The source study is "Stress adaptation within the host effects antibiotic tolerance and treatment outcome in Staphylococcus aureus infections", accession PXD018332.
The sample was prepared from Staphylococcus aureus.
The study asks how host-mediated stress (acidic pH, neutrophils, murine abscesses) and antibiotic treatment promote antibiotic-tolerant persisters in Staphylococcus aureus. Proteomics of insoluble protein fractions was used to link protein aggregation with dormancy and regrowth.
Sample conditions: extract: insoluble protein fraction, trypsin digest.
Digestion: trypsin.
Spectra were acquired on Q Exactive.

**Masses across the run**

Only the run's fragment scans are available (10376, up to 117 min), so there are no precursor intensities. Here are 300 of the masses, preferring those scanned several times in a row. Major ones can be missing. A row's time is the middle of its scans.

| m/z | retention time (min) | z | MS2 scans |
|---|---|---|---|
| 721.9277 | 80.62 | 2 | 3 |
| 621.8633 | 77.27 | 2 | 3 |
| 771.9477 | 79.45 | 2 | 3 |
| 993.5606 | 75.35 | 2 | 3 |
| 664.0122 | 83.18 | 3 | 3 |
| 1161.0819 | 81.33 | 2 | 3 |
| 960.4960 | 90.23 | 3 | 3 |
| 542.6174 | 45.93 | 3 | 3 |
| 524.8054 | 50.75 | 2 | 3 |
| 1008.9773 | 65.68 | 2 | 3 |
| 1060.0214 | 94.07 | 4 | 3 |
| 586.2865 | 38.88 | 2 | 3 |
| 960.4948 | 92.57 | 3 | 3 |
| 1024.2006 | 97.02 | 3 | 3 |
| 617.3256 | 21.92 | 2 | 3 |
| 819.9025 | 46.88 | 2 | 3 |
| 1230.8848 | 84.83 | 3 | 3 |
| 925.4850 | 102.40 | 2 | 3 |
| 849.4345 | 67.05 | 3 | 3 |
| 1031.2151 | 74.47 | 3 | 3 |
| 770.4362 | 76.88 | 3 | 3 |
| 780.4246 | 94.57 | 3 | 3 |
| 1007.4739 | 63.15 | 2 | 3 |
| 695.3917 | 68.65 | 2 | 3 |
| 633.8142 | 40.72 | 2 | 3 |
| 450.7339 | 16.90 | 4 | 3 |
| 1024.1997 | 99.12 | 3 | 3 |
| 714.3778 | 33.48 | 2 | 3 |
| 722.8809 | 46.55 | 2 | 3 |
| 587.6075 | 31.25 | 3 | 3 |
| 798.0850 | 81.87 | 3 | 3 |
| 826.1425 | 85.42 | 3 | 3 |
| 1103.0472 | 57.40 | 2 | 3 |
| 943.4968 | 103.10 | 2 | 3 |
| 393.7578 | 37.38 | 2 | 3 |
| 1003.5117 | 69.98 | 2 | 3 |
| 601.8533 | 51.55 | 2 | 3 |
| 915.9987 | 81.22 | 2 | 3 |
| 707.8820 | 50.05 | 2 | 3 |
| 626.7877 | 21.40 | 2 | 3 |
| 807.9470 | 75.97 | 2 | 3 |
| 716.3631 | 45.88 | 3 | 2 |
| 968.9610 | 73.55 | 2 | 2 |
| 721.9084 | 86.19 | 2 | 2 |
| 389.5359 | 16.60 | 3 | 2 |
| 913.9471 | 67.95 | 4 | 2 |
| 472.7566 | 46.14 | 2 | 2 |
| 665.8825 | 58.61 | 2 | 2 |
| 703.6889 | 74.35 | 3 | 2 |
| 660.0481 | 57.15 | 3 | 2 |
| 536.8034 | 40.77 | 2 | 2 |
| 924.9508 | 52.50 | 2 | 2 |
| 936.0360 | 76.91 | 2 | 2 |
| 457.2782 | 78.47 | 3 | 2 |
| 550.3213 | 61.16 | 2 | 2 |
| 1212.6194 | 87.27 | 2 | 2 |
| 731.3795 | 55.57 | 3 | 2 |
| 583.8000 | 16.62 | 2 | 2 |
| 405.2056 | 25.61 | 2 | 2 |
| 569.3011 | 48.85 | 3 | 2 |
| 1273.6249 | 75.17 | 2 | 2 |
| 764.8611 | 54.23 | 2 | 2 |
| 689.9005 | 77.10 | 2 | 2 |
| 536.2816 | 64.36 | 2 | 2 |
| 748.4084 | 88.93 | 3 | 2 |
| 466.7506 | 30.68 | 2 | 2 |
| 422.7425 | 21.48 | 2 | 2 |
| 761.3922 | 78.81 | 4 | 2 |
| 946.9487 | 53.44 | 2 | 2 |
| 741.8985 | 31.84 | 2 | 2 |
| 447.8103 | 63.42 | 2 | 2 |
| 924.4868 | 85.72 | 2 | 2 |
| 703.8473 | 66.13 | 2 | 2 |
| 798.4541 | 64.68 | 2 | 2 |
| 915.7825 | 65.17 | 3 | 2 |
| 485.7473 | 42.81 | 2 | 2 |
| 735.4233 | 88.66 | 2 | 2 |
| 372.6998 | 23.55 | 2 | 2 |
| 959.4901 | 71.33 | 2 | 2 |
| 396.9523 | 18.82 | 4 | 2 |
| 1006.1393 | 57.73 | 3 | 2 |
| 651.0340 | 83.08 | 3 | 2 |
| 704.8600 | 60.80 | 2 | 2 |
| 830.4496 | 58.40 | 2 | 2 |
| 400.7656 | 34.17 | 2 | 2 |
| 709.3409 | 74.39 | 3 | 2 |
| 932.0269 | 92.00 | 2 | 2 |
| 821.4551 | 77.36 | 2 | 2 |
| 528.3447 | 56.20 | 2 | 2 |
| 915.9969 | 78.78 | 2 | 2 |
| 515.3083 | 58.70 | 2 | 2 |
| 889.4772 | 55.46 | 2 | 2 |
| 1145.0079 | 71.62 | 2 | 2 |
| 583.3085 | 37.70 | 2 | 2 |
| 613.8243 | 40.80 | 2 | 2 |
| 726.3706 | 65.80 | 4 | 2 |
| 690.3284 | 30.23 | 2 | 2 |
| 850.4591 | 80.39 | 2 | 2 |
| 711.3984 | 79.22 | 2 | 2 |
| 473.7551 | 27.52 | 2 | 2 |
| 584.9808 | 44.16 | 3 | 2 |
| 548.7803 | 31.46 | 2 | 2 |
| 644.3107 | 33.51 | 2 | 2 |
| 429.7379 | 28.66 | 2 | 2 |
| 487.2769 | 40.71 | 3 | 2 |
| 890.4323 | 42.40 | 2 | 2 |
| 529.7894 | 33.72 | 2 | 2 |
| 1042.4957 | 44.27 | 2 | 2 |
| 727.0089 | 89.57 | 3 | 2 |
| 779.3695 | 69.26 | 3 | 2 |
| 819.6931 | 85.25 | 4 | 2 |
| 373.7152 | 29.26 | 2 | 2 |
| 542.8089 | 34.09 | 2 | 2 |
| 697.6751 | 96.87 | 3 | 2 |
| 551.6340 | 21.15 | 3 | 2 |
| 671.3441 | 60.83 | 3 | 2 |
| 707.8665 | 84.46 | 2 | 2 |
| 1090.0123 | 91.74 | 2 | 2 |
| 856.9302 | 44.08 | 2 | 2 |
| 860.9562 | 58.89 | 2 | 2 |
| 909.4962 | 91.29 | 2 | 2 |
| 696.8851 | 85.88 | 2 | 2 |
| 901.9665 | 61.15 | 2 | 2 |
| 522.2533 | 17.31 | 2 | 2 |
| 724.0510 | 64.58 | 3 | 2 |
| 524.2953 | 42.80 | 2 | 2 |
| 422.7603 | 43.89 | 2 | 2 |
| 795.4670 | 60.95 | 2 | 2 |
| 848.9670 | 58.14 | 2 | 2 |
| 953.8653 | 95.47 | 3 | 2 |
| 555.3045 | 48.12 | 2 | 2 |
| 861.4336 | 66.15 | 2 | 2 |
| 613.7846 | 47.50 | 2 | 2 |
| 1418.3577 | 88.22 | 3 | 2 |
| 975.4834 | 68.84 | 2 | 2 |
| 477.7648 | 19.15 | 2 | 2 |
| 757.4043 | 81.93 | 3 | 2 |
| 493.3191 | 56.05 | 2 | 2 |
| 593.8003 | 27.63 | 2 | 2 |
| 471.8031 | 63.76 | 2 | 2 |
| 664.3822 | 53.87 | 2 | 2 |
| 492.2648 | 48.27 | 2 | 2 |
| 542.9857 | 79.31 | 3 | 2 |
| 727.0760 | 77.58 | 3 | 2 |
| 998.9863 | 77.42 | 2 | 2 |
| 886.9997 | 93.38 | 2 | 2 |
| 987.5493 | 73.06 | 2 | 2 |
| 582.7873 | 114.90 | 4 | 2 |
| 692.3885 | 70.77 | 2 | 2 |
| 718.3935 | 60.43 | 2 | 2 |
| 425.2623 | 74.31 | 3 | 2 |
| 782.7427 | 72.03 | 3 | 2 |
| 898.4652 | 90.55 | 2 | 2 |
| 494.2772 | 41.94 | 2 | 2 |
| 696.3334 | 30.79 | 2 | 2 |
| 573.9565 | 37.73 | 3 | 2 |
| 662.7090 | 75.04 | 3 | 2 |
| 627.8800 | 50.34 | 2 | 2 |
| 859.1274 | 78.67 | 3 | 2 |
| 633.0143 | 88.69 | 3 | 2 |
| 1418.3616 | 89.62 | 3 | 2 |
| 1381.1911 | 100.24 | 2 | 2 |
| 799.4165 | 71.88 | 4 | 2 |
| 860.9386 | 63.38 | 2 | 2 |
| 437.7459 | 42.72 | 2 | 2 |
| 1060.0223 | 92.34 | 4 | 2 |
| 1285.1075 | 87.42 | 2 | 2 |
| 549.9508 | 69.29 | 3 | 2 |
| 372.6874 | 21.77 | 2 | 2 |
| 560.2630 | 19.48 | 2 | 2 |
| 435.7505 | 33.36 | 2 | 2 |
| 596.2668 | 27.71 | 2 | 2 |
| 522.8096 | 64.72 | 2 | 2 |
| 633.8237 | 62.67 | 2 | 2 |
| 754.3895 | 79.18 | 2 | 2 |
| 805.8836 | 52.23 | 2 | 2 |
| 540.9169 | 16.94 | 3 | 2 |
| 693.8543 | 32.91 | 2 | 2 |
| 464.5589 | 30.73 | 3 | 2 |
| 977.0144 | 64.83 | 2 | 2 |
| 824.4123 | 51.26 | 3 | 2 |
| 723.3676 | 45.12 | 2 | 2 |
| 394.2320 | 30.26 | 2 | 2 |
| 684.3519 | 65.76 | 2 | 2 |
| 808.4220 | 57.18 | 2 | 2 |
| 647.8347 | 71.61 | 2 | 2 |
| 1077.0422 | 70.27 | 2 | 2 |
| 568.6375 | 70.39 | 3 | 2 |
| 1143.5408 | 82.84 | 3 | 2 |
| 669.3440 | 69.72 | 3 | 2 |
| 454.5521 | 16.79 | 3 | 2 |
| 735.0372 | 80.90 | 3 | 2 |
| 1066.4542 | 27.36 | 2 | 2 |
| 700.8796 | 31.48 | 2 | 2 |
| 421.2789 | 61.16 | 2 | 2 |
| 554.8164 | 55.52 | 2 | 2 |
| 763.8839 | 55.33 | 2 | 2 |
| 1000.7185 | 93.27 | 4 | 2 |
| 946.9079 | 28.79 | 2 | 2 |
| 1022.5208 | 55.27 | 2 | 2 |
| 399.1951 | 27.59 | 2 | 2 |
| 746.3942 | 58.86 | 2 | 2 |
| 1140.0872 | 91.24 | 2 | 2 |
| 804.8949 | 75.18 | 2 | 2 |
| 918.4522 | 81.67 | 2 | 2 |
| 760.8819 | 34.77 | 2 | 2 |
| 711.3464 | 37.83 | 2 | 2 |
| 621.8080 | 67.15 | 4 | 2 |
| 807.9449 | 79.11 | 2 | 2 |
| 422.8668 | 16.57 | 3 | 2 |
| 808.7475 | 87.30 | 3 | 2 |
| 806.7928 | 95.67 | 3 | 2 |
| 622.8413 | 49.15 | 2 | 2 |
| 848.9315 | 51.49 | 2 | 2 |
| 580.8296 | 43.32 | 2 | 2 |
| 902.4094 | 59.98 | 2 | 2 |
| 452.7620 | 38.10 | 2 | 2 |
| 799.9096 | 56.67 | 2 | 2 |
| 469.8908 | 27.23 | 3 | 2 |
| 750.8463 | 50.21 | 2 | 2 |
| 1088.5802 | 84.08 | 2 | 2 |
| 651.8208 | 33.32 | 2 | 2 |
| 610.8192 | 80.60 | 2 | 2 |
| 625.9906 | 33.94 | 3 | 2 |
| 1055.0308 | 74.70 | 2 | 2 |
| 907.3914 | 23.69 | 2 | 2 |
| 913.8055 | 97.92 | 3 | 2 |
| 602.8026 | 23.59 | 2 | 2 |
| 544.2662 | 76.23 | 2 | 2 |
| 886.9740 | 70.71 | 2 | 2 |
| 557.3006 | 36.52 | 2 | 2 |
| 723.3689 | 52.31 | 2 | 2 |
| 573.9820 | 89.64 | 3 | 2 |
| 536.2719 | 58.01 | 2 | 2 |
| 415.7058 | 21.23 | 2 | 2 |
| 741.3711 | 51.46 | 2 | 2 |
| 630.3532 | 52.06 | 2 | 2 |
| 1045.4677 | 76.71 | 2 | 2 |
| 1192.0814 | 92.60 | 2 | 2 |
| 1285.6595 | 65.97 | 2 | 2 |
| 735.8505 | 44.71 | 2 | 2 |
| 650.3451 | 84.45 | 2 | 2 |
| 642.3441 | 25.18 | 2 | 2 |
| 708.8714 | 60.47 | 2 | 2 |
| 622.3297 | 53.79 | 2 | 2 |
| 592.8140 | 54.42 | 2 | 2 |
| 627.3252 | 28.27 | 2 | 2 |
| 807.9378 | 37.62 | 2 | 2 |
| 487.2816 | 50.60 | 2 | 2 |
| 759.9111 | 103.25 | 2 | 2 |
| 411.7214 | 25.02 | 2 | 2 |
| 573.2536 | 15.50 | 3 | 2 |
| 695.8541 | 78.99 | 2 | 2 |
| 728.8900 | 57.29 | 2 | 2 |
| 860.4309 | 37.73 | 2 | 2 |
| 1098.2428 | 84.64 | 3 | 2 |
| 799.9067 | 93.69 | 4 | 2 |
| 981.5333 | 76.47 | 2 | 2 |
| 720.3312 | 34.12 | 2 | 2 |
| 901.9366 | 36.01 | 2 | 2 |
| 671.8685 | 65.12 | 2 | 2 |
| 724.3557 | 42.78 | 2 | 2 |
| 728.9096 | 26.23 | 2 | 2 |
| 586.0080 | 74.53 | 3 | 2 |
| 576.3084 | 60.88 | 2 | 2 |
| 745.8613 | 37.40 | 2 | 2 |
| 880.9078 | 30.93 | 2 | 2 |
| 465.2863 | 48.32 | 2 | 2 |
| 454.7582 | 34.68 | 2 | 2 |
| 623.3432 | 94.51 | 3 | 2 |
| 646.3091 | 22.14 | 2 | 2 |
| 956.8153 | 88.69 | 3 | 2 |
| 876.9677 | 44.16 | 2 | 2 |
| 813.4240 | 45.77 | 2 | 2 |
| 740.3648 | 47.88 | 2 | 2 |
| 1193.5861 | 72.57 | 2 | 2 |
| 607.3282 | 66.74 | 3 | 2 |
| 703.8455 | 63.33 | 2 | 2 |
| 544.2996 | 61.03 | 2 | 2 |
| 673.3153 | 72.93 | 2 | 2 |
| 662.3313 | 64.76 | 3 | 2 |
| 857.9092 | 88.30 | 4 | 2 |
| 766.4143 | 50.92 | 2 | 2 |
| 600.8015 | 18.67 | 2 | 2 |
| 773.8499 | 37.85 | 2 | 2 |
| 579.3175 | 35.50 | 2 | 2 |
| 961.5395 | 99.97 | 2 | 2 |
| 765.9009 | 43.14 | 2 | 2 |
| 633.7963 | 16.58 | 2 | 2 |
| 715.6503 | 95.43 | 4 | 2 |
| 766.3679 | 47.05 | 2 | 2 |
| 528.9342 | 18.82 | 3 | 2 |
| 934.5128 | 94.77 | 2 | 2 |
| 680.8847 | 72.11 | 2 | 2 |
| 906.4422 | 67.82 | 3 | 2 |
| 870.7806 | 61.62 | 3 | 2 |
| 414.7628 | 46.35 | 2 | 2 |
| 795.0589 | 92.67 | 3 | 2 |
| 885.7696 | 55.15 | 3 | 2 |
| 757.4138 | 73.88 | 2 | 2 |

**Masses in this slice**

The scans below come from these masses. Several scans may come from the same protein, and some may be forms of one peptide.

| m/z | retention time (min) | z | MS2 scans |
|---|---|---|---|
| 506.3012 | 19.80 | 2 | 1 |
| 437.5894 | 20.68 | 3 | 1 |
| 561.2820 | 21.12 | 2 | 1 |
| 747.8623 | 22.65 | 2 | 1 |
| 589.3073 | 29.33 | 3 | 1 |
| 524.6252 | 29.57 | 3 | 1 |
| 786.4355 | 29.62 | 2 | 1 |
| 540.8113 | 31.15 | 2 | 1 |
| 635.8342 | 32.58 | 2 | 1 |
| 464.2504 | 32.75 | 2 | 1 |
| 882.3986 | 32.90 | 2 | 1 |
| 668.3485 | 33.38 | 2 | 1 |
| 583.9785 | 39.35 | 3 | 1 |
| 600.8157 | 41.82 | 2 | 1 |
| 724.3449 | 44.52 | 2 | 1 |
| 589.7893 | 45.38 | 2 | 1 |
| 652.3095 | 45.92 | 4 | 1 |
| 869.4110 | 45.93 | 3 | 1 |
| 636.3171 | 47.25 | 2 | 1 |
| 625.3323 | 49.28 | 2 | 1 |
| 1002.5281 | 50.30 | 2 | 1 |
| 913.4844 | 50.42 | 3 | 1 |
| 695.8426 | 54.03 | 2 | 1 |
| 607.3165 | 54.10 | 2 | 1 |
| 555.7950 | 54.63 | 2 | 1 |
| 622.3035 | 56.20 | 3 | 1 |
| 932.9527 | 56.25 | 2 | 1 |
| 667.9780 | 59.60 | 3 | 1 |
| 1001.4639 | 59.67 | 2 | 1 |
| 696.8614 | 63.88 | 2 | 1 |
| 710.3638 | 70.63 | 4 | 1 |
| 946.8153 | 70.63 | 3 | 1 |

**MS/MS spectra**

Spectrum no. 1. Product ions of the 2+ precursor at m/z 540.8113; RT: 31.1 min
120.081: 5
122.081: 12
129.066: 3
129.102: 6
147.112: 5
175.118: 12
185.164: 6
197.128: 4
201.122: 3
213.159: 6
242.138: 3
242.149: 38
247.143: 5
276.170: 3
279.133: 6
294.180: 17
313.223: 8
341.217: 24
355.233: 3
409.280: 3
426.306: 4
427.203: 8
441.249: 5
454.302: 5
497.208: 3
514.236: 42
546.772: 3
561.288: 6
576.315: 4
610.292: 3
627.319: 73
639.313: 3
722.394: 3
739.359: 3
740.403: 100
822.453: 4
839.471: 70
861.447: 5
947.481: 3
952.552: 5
Marked peaks:
- y6, 740.403
- y5, 627.319
- y7, 839.471
- y4, 514.236
- b3, 242.149
- b4, 341.217
- y1, 175.118
- a4, 313.223
- y3, 427.203
- int. IV, 213.159
- int. IV-CO, 185.164
- b5, 454.302
- y8, 952.552
- a5, 426.306
- y4-NH3, 497.208
- y5-NH3, 610.292
- b2, 129.066
- int. IS, 201.122
- y6-H2O, 722.394
Assignment: GAIVIISHDR - firm

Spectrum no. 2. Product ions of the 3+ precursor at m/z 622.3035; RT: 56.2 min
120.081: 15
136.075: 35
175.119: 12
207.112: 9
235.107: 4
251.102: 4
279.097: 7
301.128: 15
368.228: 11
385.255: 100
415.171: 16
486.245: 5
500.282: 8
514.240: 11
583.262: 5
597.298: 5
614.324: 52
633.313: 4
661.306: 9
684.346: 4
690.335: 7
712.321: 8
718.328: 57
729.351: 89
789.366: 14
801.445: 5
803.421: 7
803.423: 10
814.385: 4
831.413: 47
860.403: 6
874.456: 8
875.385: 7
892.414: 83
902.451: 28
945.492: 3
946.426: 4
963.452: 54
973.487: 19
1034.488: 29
Marked peaks:
- y3, 385.255
- y6, 729.351
- y7, 892.414
- b6, 718.328
- y8, 963.452
- y5, 614.324
- b7, 831.413
- Y immonium, 136.075
- y9, 1034.488
- b8, 902.451
- b9, 973.487
- b3, 415.171
- b2, 301.128
- F immonium, 120.081
- y1, 175.119
- y3-NH3, 368.228
- b4, 514.240
- int. AY-CO, 207.112
- b5, 661.306
- y6-NH3, 712.321
- a8, 874.456
- y4, 500.282
- a6, 690.335
- int. YD, 279.097
- a7, 803.421
- y7-NH3, 875.385
- a4, 486.245
- y5-NH3, 597.298
- y8-NH3, 946.426
- b7-NH3, 814.385
- int. AY, 235.107
- int. YD-CO, 251.102
- a5, 633.313
- a9, 945.492
Assignment: YHNVFGIAAYDNDPLR - firm

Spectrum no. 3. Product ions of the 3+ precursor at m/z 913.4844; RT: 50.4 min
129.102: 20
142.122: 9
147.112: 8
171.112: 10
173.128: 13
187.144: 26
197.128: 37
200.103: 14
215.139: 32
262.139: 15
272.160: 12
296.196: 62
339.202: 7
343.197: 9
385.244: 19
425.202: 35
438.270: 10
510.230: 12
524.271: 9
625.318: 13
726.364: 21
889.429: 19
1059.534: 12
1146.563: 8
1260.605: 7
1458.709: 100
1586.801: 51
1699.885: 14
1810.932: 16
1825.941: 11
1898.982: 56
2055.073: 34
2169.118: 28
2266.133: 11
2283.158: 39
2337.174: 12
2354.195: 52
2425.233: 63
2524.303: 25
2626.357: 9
Marked peaks:
- y13, 1458.709
- y23, 2425.233
- b3-H2O, 296.196
- y17, 1898.982
- y22, 2354.195
- y14, 1586.801
- y21, 2283.158
- b2-H2O, 197.128
- y3, 425.202
- y19, 2055.073
- b2, 215.139
- y20, 2169.118
- a2, 187.144
- y24, 2524.303
- y6, 726.364
- y1-H2O, 129.102
- y7, 889.429
- b4, 385.244
- y16-NH3, 1810.932
- y2, 262.139
- y15, 1699.885
- int. AQ, 200.103
- y5, 625.318
- y9, 1059.534
- int. TVA, 272.160
- y22-NH3, 2337.174
- y21-NH3, 2266.133
- int. VA, 171.112
- b5-H2O, 438.270
- int. TVAA, 343.197
- y4, 524.271
- y1, 147.112
- y10, 1146.563
- y11, 1260.605
Assignment: LTVAANNGVAQIKPTNSGLYTTVYDK - firm

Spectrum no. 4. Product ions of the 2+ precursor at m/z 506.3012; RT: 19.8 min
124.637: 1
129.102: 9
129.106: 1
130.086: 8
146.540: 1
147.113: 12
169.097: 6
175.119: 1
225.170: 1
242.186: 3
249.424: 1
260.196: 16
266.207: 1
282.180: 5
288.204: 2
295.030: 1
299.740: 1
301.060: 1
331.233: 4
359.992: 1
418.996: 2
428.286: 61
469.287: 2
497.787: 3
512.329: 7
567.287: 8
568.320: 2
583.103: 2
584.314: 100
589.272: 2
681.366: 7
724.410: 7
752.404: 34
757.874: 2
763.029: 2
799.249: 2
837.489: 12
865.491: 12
Marked peaks:
- b5, 584.314
- y4, 428.286
- b7, 752.404
- y2, 260.196
- b8, 865.491
- y8-H2O, 837.489
- y1, 147.113
- y1-H2O, 129.102
- y1-NH3, 130.086
- b5-NH3, 567.287
- a7, 724.410
- b6, 681.366
- int. PA, 169.097
- int. PAL, 282.180
- y3, 331.233
- y2-H2O, 242.186
- parent-NH3²⁺, 497.787
- b4, 469.287
Assignment: RLAQDPALK - firm

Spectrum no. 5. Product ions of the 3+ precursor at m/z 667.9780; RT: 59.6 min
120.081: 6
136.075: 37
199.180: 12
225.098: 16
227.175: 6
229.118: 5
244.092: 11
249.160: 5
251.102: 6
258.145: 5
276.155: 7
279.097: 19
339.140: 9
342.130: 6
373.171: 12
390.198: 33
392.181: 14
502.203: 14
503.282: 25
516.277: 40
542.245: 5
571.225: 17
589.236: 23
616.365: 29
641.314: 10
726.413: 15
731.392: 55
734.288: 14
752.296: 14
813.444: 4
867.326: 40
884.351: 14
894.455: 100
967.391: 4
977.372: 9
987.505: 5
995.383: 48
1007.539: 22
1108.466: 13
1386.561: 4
Marked peaks:
- y7, 894.455
- y6, 731.392
- b8, 995.383
- b7, 867.326
- Y immonium, 136.075
- y3, 390.198
- y5, 616.365
- y4, 503.282
- b5, 589.236
- y8, 1007.539
- int. YD, 279.097
- b5-H2O, 571.225
- b2, 225.098
- b6, 752.296
- b6-H2O, 734.288
- b4, 502.203
- int. LYD, 392.181
- b9, 1108.466
- int. LI-CO, 199.180
- y3-NH3, 373.171
- int. DQ, 244.092
- b3, 339.140
- b8-H2O, 977.372
- y2, 276.155
- int. YS, 251.102
- int. LI, 227.175
- y2-H2O, 258.145
- int. DL, 229.118
- b11, 1386.561
- a8, 967.391
Assignment: SHNYSYDQLYDLINEK - firm

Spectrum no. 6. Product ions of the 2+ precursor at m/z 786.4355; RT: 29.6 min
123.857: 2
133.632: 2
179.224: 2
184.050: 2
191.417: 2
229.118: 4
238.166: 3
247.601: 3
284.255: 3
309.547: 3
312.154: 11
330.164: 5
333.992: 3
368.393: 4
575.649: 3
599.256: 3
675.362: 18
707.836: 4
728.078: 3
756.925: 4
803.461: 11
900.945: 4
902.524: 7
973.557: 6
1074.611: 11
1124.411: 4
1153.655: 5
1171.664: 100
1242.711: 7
Marked peaks:
- y12, 1171.664
- y7, 675.362
- b3-H2O, 312.154
- y11, 1074.611
- y8, 803.461
- y13, 1242.711
- y9, 902.524
- y10, 973.557
- b3, 330.164
- y12-H2O, 1153.655
- b2, 229.118
Assignment: DLTAPTAVKPTTSAAK - firm

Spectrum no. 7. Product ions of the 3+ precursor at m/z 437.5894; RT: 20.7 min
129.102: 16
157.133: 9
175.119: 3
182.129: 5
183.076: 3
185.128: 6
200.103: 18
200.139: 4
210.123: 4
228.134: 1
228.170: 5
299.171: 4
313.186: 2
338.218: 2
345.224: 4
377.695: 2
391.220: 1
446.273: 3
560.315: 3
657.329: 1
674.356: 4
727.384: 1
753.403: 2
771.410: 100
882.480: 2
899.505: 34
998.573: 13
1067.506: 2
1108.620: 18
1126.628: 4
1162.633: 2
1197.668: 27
Marked peaks:
- y7, 771.410
- y8, 899.505
- y11, 1197.668
- y10-H2O, 1108.620
- int. AQ, 200.103
- y9, 998.573
- a2, 157.133
- b2, 185.128
- int. VK, 228.170
- y6, 674.356
- int. QV-CO, 200.139
- y3, 345.224
- y10, 1126.628
- int. AQV, 299.171
- y4, 446.273
- y1, 175.119
- y5, 560.315
- y8-NH3, 882.480
- y7-H2O, 753.403
- y7-NH3²⁺, 377.695
- b3, 313.186
- y6-NH3, 657.329
- int. QV, 228.134
Assignment: IAQVKPNNTGIR - firm

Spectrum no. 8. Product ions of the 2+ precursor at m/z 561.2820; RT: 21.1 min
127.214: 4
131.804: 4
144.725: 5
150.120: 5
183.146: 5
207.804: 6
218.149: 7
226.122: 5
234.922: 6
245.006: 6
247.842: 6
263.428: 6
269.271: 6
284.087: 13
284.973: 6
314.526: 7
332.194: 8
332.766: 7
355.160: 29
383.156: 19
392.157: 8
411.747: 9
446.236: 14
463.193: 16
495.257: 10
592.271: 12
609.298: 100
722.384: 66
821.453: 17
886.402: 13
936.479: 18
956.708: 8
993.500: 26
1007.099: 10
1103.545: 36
Marked peaks:
- y5, 609.298
- y6, 722.384
- y9, 993.500
- b4-NH3, 383.156
- y8, 936.479
- y7, 821.453
- int. YNNA, 463.193
- y4, 446.236
- b3-NH3, 284.087
- b8-H2O, 886.402
- y5-NH3, 592.271
- b5-H2O, 495.257
- y3, 332.194
- int. YNN, 392.157
- y2, 218.149
Assignment: QGDVIYNNAK - firm

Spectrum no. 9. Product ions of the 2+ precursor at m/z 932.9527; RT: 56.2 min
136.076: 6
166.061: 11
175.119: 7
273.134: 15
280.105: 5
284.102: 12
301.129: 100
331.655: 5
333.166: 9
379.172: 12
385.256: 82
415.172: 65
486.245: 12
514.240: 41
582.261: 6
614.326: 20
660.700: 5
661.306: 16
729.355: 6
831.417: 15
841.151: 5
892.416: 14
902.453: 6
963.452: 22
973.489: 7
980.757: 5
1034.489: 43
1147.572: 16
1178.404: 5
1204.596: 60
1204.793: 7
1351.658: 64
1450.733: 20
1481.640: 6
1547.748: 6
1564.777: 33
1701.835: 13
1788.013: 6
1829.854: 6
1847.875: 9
The same neutral mass as scan 2, at another charge and at about the same time. The peaks in common include scan 2's b9, y1, y3, y5, y6, y7, y8 and y9.
Marked peaks:
- b2, 301.129
- y3, 385.256
- b3, 415.172
- y12, 1351.658
- y11, 1204.596
- y9, 1034.489
- b4, 514.240
- y14, 1564.777
- y8, 963.452
- y5, 614.326
- y13, 1450.733
- b5, 661.306
- y10, 1147.572
- b7, 831.417
- a2, 273.134
- y7, 892.416
- y15, 1701.835
- a4, 486.245
- b9, 973.489
- y1, 175.119
- y14-NH3, 1547.748
- b8, 902.453
- y6, 729.355
- Y immonium, 136.076
Assignment: YHNVFGIAAYDNDPLR - firm

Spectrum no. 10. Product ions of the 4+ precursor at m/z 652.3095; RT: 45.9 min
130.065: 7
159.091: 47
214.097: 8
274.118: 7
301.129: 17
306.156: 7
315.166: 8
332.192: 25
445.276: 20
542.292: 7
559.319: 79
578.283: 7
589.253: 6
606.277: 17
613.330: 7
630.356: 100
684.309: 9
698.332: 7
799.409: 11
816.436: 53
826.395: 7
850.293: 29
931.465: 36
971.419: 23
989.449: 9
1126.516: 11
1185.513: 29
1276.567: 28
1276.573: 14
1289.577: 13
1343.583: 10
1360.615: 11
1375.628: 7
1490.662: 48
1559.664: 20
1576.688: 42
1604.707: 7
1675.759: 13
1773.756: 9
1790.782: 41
Marked peaks:
- y6, 630.356
- y5, 559.319
- y7, 816.436
- W immonium, 159.091
- b14, 1576.688
- b16, 1790.782
- y8, 931.465
- y3, 332.192
- y4, 445.276
- b14-NH3, 1559.664
- b2, 301.129
- b5, 606.277
- b15, 1675.759
- b11, 1289.577
- b10, 1126.516
- b12, 1360.615
- y7-NH3, 799.409
- b12-NH3, 1343.583
- b16-NH3, 1773.756
- int. PGTHQY, 684.309
- y3-NH3, 315.166
- int. PAH, 306.156
- y6-NH3, 613.330
- y5-NH3, 542.292
- a5, 578.283
- b5-NH3, 589.253
Assignment: WNPAHPGTHQYATDVDWANINAK - firm

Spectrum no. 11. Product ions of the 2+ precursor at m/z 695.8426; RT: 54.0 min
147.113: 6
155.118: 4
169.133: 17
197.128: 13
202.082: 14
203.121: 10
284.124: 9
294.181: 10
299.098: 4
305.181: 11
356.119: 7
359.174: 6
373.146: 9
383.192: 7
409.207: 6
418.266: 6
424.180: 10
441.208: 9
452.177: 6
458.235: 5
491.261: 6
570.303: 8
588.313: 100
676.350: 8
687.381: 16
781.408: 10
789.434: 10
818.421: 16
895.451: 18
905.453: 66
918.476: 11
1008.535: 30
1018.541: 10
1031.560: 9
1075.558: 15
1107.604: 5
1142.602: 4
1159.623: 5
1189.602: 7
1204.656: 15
Marked peaks:
- y5, 588.313
- y8, 905.453
- int. VP-CO, 169.133
- y6, 687.381
- y7, 818.421
- y10, 1075.558
- b2, 202.082
- int. VP, 197.128
- y3, 305.181
- y9, 1018.541
- b4, 373.146
- y5-H2O, 570.303
- b4-NH3, 356.119
- y11, 1189.602
- y4, 491.261
- y1, 147.113
- b3-NH3, 299.098
Assignment: SNNGLSMVPWGTK - firm

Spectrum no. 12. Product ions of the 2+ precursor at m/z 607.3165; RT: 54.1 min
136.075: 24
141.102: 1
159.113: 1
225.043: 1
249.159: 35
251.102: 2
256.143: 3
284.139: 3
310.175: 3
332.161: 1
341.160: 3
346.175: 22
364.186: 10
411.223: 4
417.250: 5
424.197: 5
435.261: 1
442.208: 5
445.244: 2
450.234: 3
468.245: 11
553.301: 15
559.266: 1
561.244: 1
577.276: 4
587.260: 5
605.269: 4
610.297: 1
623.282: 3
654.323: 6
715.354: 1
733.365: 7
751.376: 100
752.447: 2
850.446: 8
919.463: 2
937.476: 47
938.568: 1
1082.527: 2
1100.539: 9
Marked peaks:
- y6, 751.376
- y8, 937.476
- a2, 249.159
- Y immonium, 136.075
- b3-H2O, 346.175
- y4, 468.245
- b3, 364.186
- y9, 1100.539
- y7, 850.446
- y6-H2O, 733.365
- y5, 654.323
- int. PWGT, 442.208
- y3, 411.223
- int. PWGTY, 605.269
- int. PWG, 341.160
- int. PW, 284.139
- y4-H2O, 450.234
- y2, 310.175
- int. PW-CO, 256.143
- y8-H2O, 919.463
- b4-H2O, 445.244
- y9-H2O, 1082.527
- int. YS, 251.102
Assignment: LYSVPWGTYK - firm

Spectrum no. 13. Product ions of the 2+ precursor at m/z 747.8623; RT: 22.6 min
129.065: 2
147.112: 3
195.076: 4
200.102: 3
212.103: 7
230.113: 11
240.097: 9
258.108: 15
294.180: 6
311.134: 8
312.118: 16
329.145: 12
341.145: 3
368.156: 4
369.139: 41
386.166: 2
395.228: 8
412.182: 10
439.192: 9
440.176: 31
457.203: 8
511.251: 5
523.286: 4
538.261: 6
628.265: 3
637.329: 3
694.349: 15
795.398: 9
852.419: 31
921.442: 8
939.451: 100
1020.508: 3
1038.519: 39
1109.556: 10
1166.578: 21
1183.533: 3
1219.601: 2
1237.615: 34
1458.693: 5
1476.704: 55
Marked peaks:
- y9, 939.451
- b4-NH3, 369.139
- y10, 1038.519
- y13, 1237.615
- y8, 852.419
- b5-NH3, 440.176
- y12, 1166.578
- b3-NH3, 312.118
- b2, 258.108
- y6, 694.349
- b3, 329.145
- a2, 230.113
- y11, 1109.556
- b5-H2O, 439.192
- y7, 795.398
- b2-H2O, 240.097
- b3-H2O, 311.134
- b5, 457.203
- y3, 395.228
- y9-H2O, 921.442
- y2, 294.180
- b6-H2O, 538.261
- y10-NH3²⁺, 511.251
- b4-H2O, 368.156
- y4, 523.286
- y1, 147.112
- int. AGA, 200.102
- y10-H2O, 1020.508
- b13-H2O, 1183.533
- y5, 637.329
- y13-H2O, 1219.601
- b4, 386.166
- int. AG, 129.065
Assignment: QEAGAVSGTGNQTFK - firm

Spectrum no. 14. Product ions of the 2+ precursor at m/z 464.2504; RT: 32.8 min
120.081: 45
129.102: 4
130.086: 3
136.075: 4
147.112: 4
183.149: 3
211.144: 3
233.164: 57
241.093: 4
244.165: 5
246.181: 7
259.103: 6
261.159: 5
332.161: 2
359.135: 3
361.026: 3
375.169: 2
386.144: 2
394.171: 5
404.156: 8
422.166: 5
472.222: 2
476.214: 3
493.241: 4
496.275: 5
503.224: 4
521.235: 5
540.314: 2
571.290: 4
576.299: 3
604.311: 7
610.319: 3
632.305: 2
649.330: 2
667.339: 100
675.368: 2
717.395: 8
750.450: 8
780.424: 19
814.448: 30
Marked peaks:
- y6, 667.339
- a2, 233.164
- F immonium, 120.081
- y7, 780.424
- y2, 246.181
- int. GNS, 259.103
- int. GNSY, 422.166
- b2, 261.159
- y4, 496.275
- y1, 147.112
- y1-H2O, 129.102
- int. GNS-H2O, 241.093
- Y immonium, 136.075
- y5, 610.319
- y1-NH3, 130.086
- y6-H2O, 649.330
Assignment: FIGNSYVK - firm

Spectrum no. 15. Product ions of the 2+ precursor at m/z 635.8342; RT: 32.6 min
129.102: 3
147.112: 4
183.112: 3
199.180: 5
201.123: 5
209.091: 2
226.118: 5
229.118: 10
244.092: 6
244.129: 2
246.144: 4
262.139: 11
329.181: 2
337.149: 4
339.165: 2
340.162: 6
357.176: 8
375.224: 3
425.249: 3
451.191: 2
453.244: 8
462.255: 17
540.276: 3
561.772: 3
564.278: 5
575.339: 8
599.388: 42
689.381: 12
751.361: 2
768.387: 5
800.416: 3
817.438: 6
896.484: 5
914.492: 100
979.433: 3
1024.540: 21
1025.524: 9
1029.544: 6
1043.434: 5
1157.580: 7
Marked peaks:
- y8, 914.492
- y9-H2O, 1024.540
- y4, 462.255
- y6, 689.381
- y2, 262.139
- b2, 229.118
- y9-NH3, 1025.524
- int. PQNI, 453.244
- b3, 357.176
- y5, 575.339
- y10, 1157.580
- int. PQN, 340.162
- y7, 817.438
- int. DQ, 244.092
- int. QP, 226.118
- a2, 201.123
- b5-H2O, 564.278
- y8-H2O, 896.484
- y1, 147.112
- int. PQNIS, 540.276
- y1-H2O, 129.102
- y3, 375.224
- y7-NH3, 800.416
- b3-H2O, 339.165
- a3, 329.181
- y2-H2O, 244.129
Assignment: LDQPQNISIDK - firm

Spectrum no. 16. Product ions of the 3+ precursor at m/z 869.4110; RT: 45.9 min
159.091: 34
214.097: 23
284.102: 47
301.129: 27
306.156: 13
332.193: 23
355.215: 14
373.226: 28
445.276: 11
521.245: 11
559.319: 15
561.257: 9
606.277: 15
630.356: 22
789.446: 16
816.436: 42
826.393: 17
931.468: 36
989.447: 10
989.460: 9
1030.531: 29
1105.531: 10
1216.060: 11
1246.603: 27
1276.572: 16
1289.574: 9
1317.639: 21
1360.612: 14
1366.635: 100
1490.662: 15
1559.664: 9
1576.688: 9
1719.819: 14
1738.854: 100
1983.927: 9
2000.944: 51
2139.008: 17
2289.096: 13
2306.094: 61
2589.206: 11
Same neutral mass as scan 10, at another charge and at about the same time. Shared peaks include scan 10's b12, b14, y3, y4, y5, y6, y7 and y8.
Marked peaks:
- y21, 2306.094
- y18, 2000.944
- b2-NH3, 284.102
- y7, 816.436
- y8, 931.468
- W immonium, 159.091
- y9, 1030.531
- y11, 1246.603
- b2, 301.129
- y3, 332.193
- y6, 630.356
- y12, 1317.639
- b5, 606.277
- y5, 559.319
- b12, 1360.612
- int. PAH, 306.156
- int. PGTHQ, 521.245
- y4, 445.276
- y18-NH3, 1983.927
- b14, 1576.688
- b14-NH3, 1559.664
- b11, 1289.574
Assignment: WNPAHPGTHQYATDVDWANINAK - firm

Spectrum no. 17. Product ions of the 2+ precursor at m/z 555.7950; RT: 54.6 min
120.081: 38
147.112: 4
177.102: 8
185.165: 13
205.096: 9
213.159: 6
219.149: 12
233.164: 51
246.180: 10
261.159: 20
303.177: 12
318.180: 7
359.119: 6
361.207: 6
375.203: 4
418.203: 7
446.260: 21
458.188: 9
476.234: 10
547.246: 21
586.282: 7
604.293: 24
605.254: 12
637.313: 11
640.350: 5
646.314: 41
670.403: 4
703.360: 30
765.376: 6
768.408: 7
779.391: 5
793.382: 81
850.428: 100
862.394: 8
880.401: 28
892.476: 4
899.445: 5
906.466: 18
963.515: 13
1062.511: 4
Marked peaks:
- y7, 850.428
- a2, 233.164
- F immonium, 120.081
- y6, 703.360
- y5, 604.293
- b2, 261.159
- y8, 963.515
- y4, 476.234
- y2, 246.180
- int. VQDD, 458.188
- y5-H2O, 586.282
- int. QDD, 359.119
- y3, 361.207
- int. FVQ, 375.203
- y1, 147.112
Assignment: FLFVQDDVK - firm

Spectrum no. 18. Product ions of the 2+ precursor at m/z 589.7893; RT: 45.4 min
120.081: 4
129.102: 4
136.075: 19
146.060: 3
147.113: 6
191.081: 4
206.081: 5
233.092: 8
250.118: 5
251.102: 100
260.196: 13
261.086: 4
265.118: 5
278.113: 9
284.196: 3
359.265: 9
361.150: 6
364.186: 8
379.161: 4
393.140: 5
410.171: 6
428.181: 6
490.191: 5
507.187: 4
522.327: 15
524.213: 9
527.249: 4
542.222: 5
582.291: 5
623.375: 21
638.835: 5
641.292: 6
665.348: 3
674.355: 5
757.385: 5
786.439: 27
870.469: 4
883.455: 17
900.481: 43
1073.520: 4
Marked peaks:
- a2, 251.102
- y7, 900.481
- y6, 786.439
- y5, 623.375
- Y immonium, 136.075
- y7-NH3, 883.455
- y4, 522.327
- y2, 260.196
- y3, 359.265
- int. YN, 278.113
- int. TYV, 364.186
- y1, 147.113
- int. YTY, 428.181
- int. YTY-H2O, 410.171
- int. NYT-H2O, 361.150
- b3, 393.140
- int. YNYT, 542.222
- int. YT, 265.118
- int. YN-CO, 250.118
- int. NYT, 379.161
- y1-H2O, 129.102
- b2-H2O, 261.086
- int. YTYV, 527.249
Assignment: DYNYTYVIK - firm

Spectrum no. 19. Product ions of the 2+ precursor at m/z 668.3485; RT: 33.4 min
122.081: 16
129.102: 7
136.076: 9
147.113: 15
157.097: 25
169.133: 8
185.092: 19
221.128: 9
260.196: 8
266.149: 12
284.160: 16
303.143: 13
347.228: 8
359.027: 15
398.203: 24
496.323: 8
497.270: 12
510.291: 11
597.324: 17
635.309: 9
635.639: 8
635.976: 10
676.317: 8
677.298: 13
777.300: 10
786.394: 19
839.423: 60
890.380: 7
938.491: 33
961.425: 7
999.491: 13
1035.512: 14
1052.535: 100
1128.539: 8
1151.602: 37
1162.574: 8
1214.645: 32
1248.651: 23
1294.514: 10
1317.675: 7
Marked peaks:
- y9, 1052.535
- y7, 839.423
- y10, 1151.602
- y8, 938.491
- a2, 157.097
- b4, 398.203
- y11, 1248.651
- b2, 185.092
- y5, 597.324
- b3, 284.160
- y1, 147.113
- y9-NH3, 1035.512
- b5, 497.270
- b3-H2O, 266.149
- y4, 510.291
- Y immonium, 136.076
- y3, 347.228
- y2, 260.196
- y1-H2O, 129.102
Assignment: SPVNVNQSYSIK - firm

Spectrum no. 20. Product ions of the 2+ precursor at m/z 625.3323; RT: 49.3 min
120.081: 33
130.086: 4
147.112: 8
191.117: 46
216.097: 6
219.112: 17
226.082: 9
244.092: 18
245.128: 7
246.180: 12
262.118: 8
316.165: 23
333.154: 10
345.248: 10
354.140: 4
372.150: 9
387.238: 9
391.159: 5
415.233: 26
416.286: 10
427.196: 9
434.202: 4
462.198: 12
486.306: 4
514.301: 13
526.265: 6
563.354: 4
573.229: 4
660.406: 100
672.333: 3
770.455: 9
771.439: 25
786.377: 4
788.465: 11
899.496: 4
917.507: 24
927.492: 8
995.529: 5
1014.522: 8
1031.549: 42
Marked peaks:
- y6, 660.406
- a2, 191.117
- y9, 1031.549
- F immonium, 120.081
- int. PFAV, 415.233
- y7-NH3, 771.439
- y8, 917.507
- int. PFA, 316.165
- int. NE, 244.092
- b2, 219.112
- int. PFAVV, 514.301
- b4, 462.198
- y2, 246.180
- y7, 788.465
- y4, 416.286
- b3, 333.154
- y3, 345.248
- int. NE-H2O, 226.082
- int. NEQ, 372.150
- y9-NH3, 1014.522
- y1, 147.112
- int. FN, 262.118
- int. PF, 245.128
- int. NE-CO, 216.097
- int. FNE, 391.159
- y8-H2O, 899.496
- int. NEQ-H2O, 354.140
- y1-NH3, 130.086
- b5-NH3, 573.229
- a4, 434.202
- y5, 563.354
Assignment: AFNEQPFAVVK - firm

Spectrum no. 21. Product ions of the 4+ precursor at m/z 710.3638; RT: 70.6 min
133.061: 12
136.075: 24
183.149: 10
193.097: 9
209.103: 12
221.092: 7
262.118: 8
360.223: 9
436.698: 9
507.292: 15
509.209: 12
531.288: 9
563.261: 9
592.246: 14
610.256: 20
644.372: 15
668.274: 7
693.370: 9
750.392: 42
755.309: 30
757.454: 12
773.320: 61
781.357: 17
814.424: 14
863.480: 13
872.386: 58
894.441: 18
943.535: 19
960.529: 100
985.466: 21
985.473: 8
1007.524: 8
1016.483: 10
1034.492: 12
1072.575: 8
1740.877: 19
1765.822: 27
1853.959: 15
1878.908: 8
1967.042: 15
Marked peaks:
- y8, 960.529
- b7, 773.320
- b8, 872.386
- y6, 750.392
- b7-H2O, 755.309
- b16, 1765.822
- Y immonium, 136.075
- b6, 610.256
- y15, 1740.877
- y16, 1853.959
- y17, 1967.042
- y4, 507.292
- b6-H2O, 592.246
- y7, 863.480
- b2, 209.103
- b5, 509.209
- y5, 693.370
- b8²⁺, 436.698
- y3, 360.223
- b17, 1878.908
- int. FN, 262.118
- b9, 985.473
Assignment: AHGNETYVLLNNTSHNIPLGWFNVK - firm

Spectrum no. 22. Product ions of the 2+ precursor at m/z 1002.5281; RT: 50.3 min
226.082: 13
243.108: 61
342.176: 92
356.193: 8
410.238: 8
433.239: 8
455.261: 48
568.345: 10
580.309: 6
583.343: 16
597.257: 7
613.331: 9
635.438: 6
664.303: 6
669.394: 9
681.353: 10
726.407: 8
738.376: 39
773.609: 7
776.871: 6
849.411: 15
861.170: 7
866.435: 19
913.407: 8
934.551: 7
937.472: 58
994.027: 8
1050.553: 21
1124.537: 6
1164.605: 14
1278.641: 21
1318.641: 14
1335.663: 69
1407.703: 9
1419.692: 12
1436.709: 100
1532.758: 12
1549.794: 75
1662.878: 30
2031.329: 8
Marked peaks:
- y14, 1436.709
- b3, 342.176
- y15, 1549.794
- y13, 1335.663
- b2, 243.108
- y9, 937.472
- b4, 455.261
- y7, 738.376
- y16, 1662.878
- y12, 1278.641
- y10, 1050.553
- y8, 866.435
- y8-NH3, 849.411
- y13-NH3, 1318.641
- y11, 1164.605
- b2-NH3, 226.082
- y14-NH3, 1419.692
- y15-NH3, 1532.758
- y6, 681.353
- b5, 568.345
- b6, 669.394
- y4, 433.239
- b7, 726.407
- y5, 580.309
Assignment: NQVILTGNNIAQGTFNATK - firm

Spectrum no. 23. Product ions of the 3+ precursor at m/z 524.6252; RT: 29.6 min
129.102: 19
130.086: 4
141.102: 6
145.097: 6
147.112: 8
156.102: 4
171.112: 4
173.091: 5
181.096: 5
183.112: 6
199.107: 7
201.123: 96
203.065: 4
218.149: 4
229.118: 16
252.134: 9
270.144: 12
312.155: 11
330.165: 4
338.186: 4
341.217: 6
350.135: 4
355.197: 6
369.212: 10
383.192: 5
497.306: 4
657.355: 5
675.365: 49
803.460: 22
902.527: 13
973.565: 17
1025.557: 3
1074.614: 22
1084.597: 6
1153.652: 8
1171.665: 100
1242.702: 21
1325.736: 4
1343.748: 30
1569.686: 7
The same neutral mass as scan 6, at another charge and at about the same time. Shared peaks include that scan's b3, y7, y8, y9, y10, y11, y12 and y13.
Marked peaks:
- y12, 1171.665
- a2, 201.123
- y7, 675.365
- y14, 1343.748
- y11, 1074.614
- y8, 803.460
- y13, 1242.702
- y1-H2O, 129.102
- y10, 973.565
- b2, 229.118
- y9, 902.527
- int. TAP, 270.144
- b3-H2O, 312.155
- int. PTAV, 369.212
- int. TAP-H2O, 252.134
- y12-H2O, 1153.652
- y1, 147.112
- int. PT, 199.107
- y3²⁺, 145.097
- y7-H2O, 657.355
- b4-H2O, 383.192
- int. PT-H2O, 181.096
- int. TA, 173.091
- y2, 218.149
- b3, 330.165
- y7²⁺, 338.186
- int. PTAVK, 497.306
- y14-H2O, 1325.736
- int. AV, 171.112
- y1-NH3, 130.086
Assignment: DLTAPTAVKPTTSAAK - firm

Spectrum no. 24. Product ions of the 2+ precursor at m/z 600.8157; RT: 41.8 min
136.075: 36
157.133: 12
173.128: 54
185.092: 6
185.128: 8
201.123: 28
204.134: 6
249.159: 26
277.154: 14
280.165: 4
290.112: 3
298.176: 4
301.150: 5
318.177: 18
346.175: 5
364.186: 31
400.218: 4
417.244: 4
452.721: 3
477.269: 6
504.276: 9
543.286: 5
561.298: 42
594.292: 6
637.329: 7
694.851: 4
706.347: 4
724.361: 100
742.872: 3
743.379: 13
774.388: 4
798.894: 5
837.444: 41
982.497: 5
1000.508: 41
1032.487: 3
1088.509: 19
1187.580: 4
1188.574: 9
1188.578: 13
Marked peaks:
- y7, 724.361
- a2, 173.128
- y6, 561.298
- y8, 837.444
- y9, 1000.508
- Y immonium, 136.075
- b3, 364.186
- b2, 201.123
- int. IY-CO, 249.159
- y3, 318.177
- int. IY, 277.154
- y5, 504.276
- b4, 477.269
- y2, 204.134
- y9-H2O, 982.497
- y3-NH3, 301.150
- b3-H2O, 346.175
- y6-H2O, 543.286
- y7-H2O, 706.347
- y4, 417.244
- y4-NH3, 400.218
Assignment: SIYLYGSVNGK - firm
Likely co-fragmented peptide: ALEPSIVGQEHYEVAR (3+), giving b2 185.128, y5 637.329, y6 774.388, y9 1088.509, y10 1187.580

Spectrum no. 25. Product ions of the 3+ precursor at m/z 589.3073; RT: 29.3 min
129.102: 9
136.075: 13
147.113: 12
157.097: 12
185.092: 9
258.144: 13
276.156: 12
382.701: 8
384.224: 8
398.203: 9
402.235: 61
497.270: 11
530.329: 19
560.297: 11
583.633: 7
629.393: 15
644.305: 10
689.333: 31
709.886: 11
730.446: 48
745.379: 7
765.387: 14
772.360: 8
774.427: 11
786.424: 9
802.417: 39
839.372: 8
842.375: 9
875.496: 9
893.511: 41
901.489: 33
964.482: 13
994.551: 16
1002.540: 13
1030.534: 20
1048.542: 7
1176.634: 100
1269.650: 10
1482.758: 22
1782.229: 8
Marked peaks:
- y4, 402.235
- y7, 730.446
- y8, 893.511
- y13, 1482.758
- y5, 530.329
- y9, 994.551
- y6, 629.393
- Y immonium, 136.075
- a2, 157.097
- y1, 147.113
- b5, 497.270
- y15³⁺, 560.297
- b6, 644.305
- y11, 1269.650
- b2, 185.092
- y8-H2O, 875.496
- b4, 398.203
- y1-H2O, 129.102
- b7, 772.360
- y4-H2O, 384.224
- parent-NH3³⁺, 583.633
Assignment: SPVNVM[+15.9949]QTYTVKPGTK - firm
Likely co-fragmented peptide: GRFEAQLVEK (2+), giving y2 276.156, b6 689.333, b7 802.417, b8 901.489, b9 1030.534

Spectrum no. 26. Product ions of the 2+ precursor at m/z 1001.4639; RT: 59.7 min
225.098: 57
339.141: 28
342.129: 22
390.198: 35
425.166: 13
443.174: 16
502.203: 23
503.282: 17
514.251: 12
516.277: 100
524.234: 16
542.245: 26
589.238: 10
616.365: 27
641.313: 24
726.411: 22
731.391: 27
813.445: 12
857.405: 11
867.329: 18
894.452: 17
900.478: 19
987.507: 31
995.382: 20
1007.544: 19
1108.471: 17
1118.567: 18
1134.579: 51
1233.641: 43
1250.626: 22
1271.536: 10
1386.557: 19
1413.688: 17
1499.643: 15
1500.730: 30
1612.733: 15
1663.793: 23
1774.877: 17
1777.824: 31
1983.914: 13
Same neutral mass as scan 5, in a different charge state and at about the same time. Shared peaks include scan 5's b9, b11, y3, y4, y5, y6, y7 and y8.
Marked peaks:
- b2, 225.098
- y3, 390.198
- y14, 1777.824
- y12, 1500.730
- b3, 339.141
- y5, 616.365
- y6, 731.391
- y13, 1663.793
- b4, 502.203
- y10, 1250.626
- b8, 995.382
- y8, 1007.544
- b11, 1386.557
- y9-NH3, 1118.567
- b7, 867.329
- y7, 894.452
- y4, 503.282
- b9, 1108.471
- y11, 1413.688
- b12, 1499.643
- b13, 1612.733
- b5, 589.238
- b10, 1271.536
Assignment: SHNYSYDQLYDLINEK - firm

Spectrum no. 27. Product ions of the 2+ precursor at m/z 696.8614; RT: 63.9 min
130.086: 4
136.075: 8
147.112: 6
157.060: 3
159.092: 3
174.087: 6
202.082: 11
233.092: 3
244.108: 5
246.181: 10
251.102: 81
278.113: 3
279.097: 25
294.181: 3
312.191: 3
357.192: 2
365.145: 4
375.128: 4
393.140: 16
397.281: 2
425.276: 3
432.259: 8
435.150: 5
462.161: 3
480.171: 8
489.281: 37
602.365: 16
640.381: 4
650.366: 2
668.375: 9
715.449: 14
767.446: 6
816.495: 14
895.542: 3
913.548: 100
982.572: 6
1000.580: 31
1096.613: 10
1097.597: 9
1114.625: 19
Marked peaks:
- y8, 913.548
- a2, 251.102
- y4, 489.281
- y9, 1000.580
- b2, 279.097
- y10, 1114.625
- y5, 602.365
- b3, 393.140
- y7, 816.495
- y6, 715.449
- int. NS, 202.082
- y10-H2O, 1096.613
- y2, 246.181
- int. PTLIGW, 668.375
- y10-NH3, 1097.597
- y3, 432.259
- Y immonium, 136.075
- b4, 480.171
- int. NS-CO, 174.087
- y1, 147.112
- y9-H2O, 982.572
- int. GW, 244.108
- b3-H2O, 375.128
- a3, 365.145
- y1-NH3, 130.086
- int. YN, 278.113
- int. PTL, 312.191
- int. PTL-H2O, 294.181
- int. PTLI, 425.276
- y8-H2O, 895.542
- b4-H2O, 462.161
- W immonium, 159.092
- int. IGW, 357.192
Assignment: DYNSPTLIGWVK - firm

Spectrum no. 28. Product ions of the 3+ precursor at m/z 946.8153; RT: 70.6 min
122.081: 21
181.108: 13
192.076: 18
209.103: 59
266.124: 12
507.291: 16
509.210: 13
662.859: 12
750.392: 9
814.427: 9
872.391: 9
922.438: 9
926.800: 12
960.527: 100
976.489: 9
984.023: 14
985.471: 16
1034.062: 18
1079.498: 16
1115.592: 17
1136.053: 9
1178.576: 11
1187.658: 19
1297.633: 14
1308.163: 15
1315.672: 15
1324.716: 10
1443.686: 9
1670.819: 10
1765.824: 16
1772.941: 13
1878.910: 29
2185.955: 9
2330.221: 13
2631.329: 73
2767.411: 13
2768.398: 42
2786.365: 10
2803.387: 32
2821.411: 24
The same neutral mass as scan 21, in a different charge state and at about the same time. Shared peaks include scan 21's b5, b8, b9, b16, b17, y4, y6 and y8.
Marked peaks:
- y8, 960.527
- b2, 209.103
- y24 M+1, 2768.398
- b17, 1878.910
- y10, 1187.658
- b16, 1765.824
- y4, 507.291
- b9, 985.471
- y23²⁺, 1315.672
- y17²⁺, 984.023
- y20, 2330.221
- y24, 2767.411
- b5, 509.210
- a2, 181.108
- b3, 266.124
- y11²⁺, 662.859
- y11, 1324.716
- b8, 872.391
- y6, 750.392
Assignment: AHGNETYVLLNNTSHNIPLGWFNVK - firm

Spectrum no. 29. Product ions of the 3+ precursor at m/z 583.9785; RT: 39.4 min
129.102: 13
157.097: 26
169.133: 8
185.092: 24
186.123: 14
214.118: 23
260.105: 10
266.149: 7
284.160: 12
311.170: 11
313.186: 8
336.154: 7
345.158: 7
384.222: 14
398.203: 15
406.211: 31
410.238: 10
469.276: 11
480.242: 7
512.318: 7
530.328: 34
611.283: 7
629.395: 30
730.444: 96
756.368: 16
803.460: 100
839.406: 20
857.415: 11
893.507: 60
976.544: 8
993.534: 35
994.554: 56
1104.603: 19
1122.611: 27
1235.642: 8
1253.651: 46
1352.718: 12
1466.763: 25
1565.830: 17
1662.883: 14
Relative to scan 25, the neutral mass is about 15.99 Da lighter. Recurring here: scan 25's b2, b4, y5, y6, y7, y8 and y9. Shifted by that mass: scan 25's b7 to 756.368, y11 to 1253.651, y13 to 1466.763.
Marked peaks:
- y7, 730.444
- y8, 893.507
- y9, 994.554
- y11, 1253.651
- y5, 530.328
- y6, 629.395
- y10, 1122.611
- a2, 157.097
- y13, 1466.763
- b2, 185.092
- int. VN, 214.118
- b8-H2O, 839.406
- y10-H2O, 1104.603
- y14, 1565.830
- b7, 756.368
- b4, 398.203
- y15, 1662.883
- int. VN-CO, 186.123
- y4-H2O, 384.222
- y1-H2O, 129.102
- y12, 1352.718
- b3, 284.160
- b8, 857.415
- int. PVN, 311.170
- int. PVNV, 410.238
- int. MQ, 260.105
- y11-H2O, 1235.642
- int. VNV, 313.186
- y9-H2O, 976.544
- y5-H2O, 512.318
- b3-H2O, 266.149
- b6-NH3, 611.283
- int. NVM, 345.158
- b5-NH3, 480.242
Assignment: SPVNVMQTYTVKPGTK - firm

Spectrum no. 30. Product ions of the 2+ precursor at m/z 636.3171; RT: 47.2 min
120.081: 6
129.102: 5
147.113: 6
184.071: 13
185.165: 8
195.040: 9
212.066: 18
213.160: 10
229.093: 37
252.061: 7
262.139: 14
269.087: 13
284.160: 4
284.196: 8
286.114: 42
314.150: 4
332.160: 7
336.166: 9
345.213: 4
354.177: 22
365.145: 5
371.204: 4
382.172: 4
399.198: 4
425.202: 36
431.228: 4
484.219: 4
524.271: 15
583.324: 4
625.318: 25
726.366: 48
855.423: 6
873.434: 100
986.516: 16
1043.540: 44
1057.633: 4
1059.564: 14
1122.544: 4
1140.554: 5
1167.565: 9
Marked peaks:
- y7, 873.434
- y6, 726.366
- y9, 1043.540
- b3, 286.114
- b2, 229.093
- y3, 425.202
- y5, 625.318
- b2-NH3, 212.066
- y8, 986.516
- y4, 524.271
- y2, 262.139
- b3-NH3, 269.087
- F immonium, 120.081
- y7-H2O, 855.423
- y1, 147.113
- y10-NH3, 1140.554
- y1-H2O, 129.102
- b4, 399.198
- a4, 371.204
- b4-NH3, 382.172
Assignment: NNGLFTTVYDK - firm

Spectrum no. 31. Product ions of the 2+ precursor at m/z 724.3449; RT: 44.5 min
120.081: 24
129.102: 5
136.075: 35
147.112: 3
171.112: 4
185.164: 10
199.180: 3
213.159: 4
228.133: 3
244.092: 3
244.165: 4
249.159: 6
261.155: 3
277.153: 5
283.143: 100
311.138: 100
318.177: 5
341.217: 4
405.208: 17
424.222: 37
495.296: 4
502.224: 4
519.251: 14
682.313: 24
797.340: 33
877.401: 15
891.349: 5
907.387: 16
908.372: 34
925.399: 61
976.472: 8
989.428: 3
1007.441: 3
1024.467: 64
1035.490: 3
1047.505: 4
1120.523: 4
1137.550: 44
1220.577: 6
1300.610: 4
Marked peaks:
- a2, 283.143
- b2, 311.138
- y9, 1024.467
- y8, 925.399
- y10, 1137.550
- b3, 424.222
- Y immonium, 136.075
- y8-NH3, 908.372
- y7, 797.340
- F immonium, 120.081
- y6, 682.313
- y4, 405.208
- y8-H2O, 907.387
- y5, 519.251
- int. LV-CO, 185.164
- int. YL-CO, 249.159
- int. YL, 277.153
- y1-H2O, 129.102
- y3, 318.177
- int. LVQ, 341.217
- int. LV, 213.159
- y10-NH3, 1120.523
- y5-NH3, 502.224
- y11, 1300.610
- int. QD, 244.092
- y1, 147.112
- y9-NH3, 1007.441
- y2, 261.155
- int. VQ, 228.133
Assignment: FYLVQDYNSGNK - firm

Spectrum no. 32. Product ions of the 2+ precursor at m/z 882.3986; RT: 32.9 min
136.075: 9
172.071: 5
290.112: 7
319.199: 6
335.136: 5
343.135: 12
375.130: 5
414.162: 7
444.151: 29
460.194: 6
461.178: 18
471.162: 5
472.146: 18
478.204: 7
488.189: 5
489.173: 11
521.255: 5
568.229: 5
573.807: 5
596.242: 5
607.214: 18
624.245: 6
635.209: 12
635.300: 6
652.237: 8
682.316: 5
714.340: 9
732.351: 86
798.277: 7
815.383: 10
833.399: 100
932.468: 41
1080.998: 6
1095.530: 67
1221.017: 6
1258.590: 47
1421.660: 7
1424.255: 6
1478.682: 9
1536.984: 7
Marked peaks:
- y8, 833.399
- y7, 732.351
- y10, 1095.530
- y11, 1258.590
- y9, 932.468
- b4, 343.135
- b5-NH3, 489.173
- y8-H2O, 815.383
- y7-H2O, 714.340
- Y immonium, 136.075
- y13, 1478.682
- b6-NH3, 652.237
- int. PNSD, 414.162
- y12, 1421.660
- y6, 635.300
- y3, 319.199
- y5, 521.255
- b2, 172.071
- int. NGY, 335.136
- b5-H2O, 488.189
Assignment: NGNGYYYVTPNSDTAK - firm

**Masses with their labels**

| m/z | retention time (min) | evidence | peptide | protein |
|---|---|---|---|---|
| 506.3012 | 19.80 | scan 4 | RLAQDPALK | atl |
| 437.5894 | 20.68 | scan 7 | IAQVKPNNTGIR | atl |
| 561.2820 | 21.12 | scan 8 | QGDVIYNNAK | atl |
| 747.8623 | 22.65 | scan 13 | QEAGAVSGTGNQTFK | atl |
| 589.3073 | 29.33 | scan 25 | SPVNVM[+15.9949]QTYTVKPGTK | atl |
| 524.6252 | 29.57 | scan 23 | DLTAPTAVKPTTSAAK | atl |
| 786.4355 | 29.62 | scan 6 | DLTAPTAVKPTTSAAK | atl |
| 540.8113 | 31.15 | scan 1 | GAIVIISHDR | ABC transporter ATP-binding protein (A0A641A6Z3) |
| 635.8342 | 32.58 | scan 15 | LDQPQNISIDK | atl |
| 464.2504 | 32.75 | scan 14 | FIGNSYVK | atl |
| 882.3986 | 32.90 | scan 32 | NGNGYYYVTPNSDTAK | atl |
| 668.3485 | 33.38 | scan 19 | SPVNVNQSYSIK | atl |
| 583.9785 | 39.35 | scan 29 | SPVNVMQTYTVKPGTK | atl |
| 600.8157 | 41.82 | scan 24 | SIYLYGSVNGK | atl |
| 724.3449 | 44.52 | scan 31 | FYLVQDYNSGNK | atl |
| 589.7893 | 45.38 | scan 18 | DYNYTYVIK | atl |
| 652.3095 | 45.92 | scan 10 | WNPAHPGTHQYATDVDWANINAK | atl |
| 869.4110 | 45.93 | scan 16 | WNPAHPGTHQYATDVDWANINAK | atl |
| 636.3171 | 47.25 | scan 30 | NNGLFTTVYDK | atl |
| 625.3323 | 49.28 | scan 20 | AFNEQPFAVVK | atl |
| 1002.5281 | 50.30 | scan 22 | NQVILTGNNIAQGTFNATK | atl |
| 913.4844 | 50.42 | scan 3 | LTVAANNGVAQIKPTNSGLYTTVYDK | atl |
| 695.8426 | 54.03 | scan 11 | SNNGLSMVPWGTK | atl |
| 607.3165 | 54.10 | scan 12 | LYSVPWGTYK | atl |
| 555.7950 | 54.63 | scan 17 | FLFVQDDVK | ABC transporter ATP-binding protein (A0A641A6Z3) |
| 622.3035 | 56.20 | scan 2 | YHNVFGIAAYDNDPLR | atl |
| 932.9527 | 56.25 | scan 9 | YHNVFGIAAYDNDPLR | atl |
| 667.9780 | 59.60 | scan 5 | SHNYSYDQLYDLINEK | atl |
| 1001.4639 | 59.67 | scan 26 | SHNYSYDQLYDLINEK | atl |
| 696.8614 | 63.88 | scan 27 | DYNSPTLIGWVK | atl |
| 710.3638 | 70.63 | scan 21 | AHGNETYVLLNNTSHNIPLGWFNVK | atl |
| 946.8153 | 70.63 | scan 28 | AHGNETYVLLNNTSHNIPLGWFNVK | atl |

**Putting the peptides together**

- Scans 1 and 17: 2 peptides of ABC transporter ATP-binding protein (D7S40_12350, A0A641A6Z3). These scans cover residues 214-223 and 433-441 of its 642 residues.
- Scans 2, 3, 4, 5, 6, 7, 8, 9, 10, 11, 12, 13, 14, 15, 16, 18, 19, 20, 21, 22, 23, 24, 25, 26, 27, 28, 29, 30, 31 and 32: 24 peptides of Bifunctional autolysin (atl, P0C5Z8). These scans cover residues 390-405, 441-466, 491-502, 518-529, 568-578, 625-635, 665-727, 790-801, 827-851, 873-904, 929-969, 974-984, 1064-1072, 1078-1088, 1154-1169, 1193-1200 and 1211-1233 of its 1255 residues.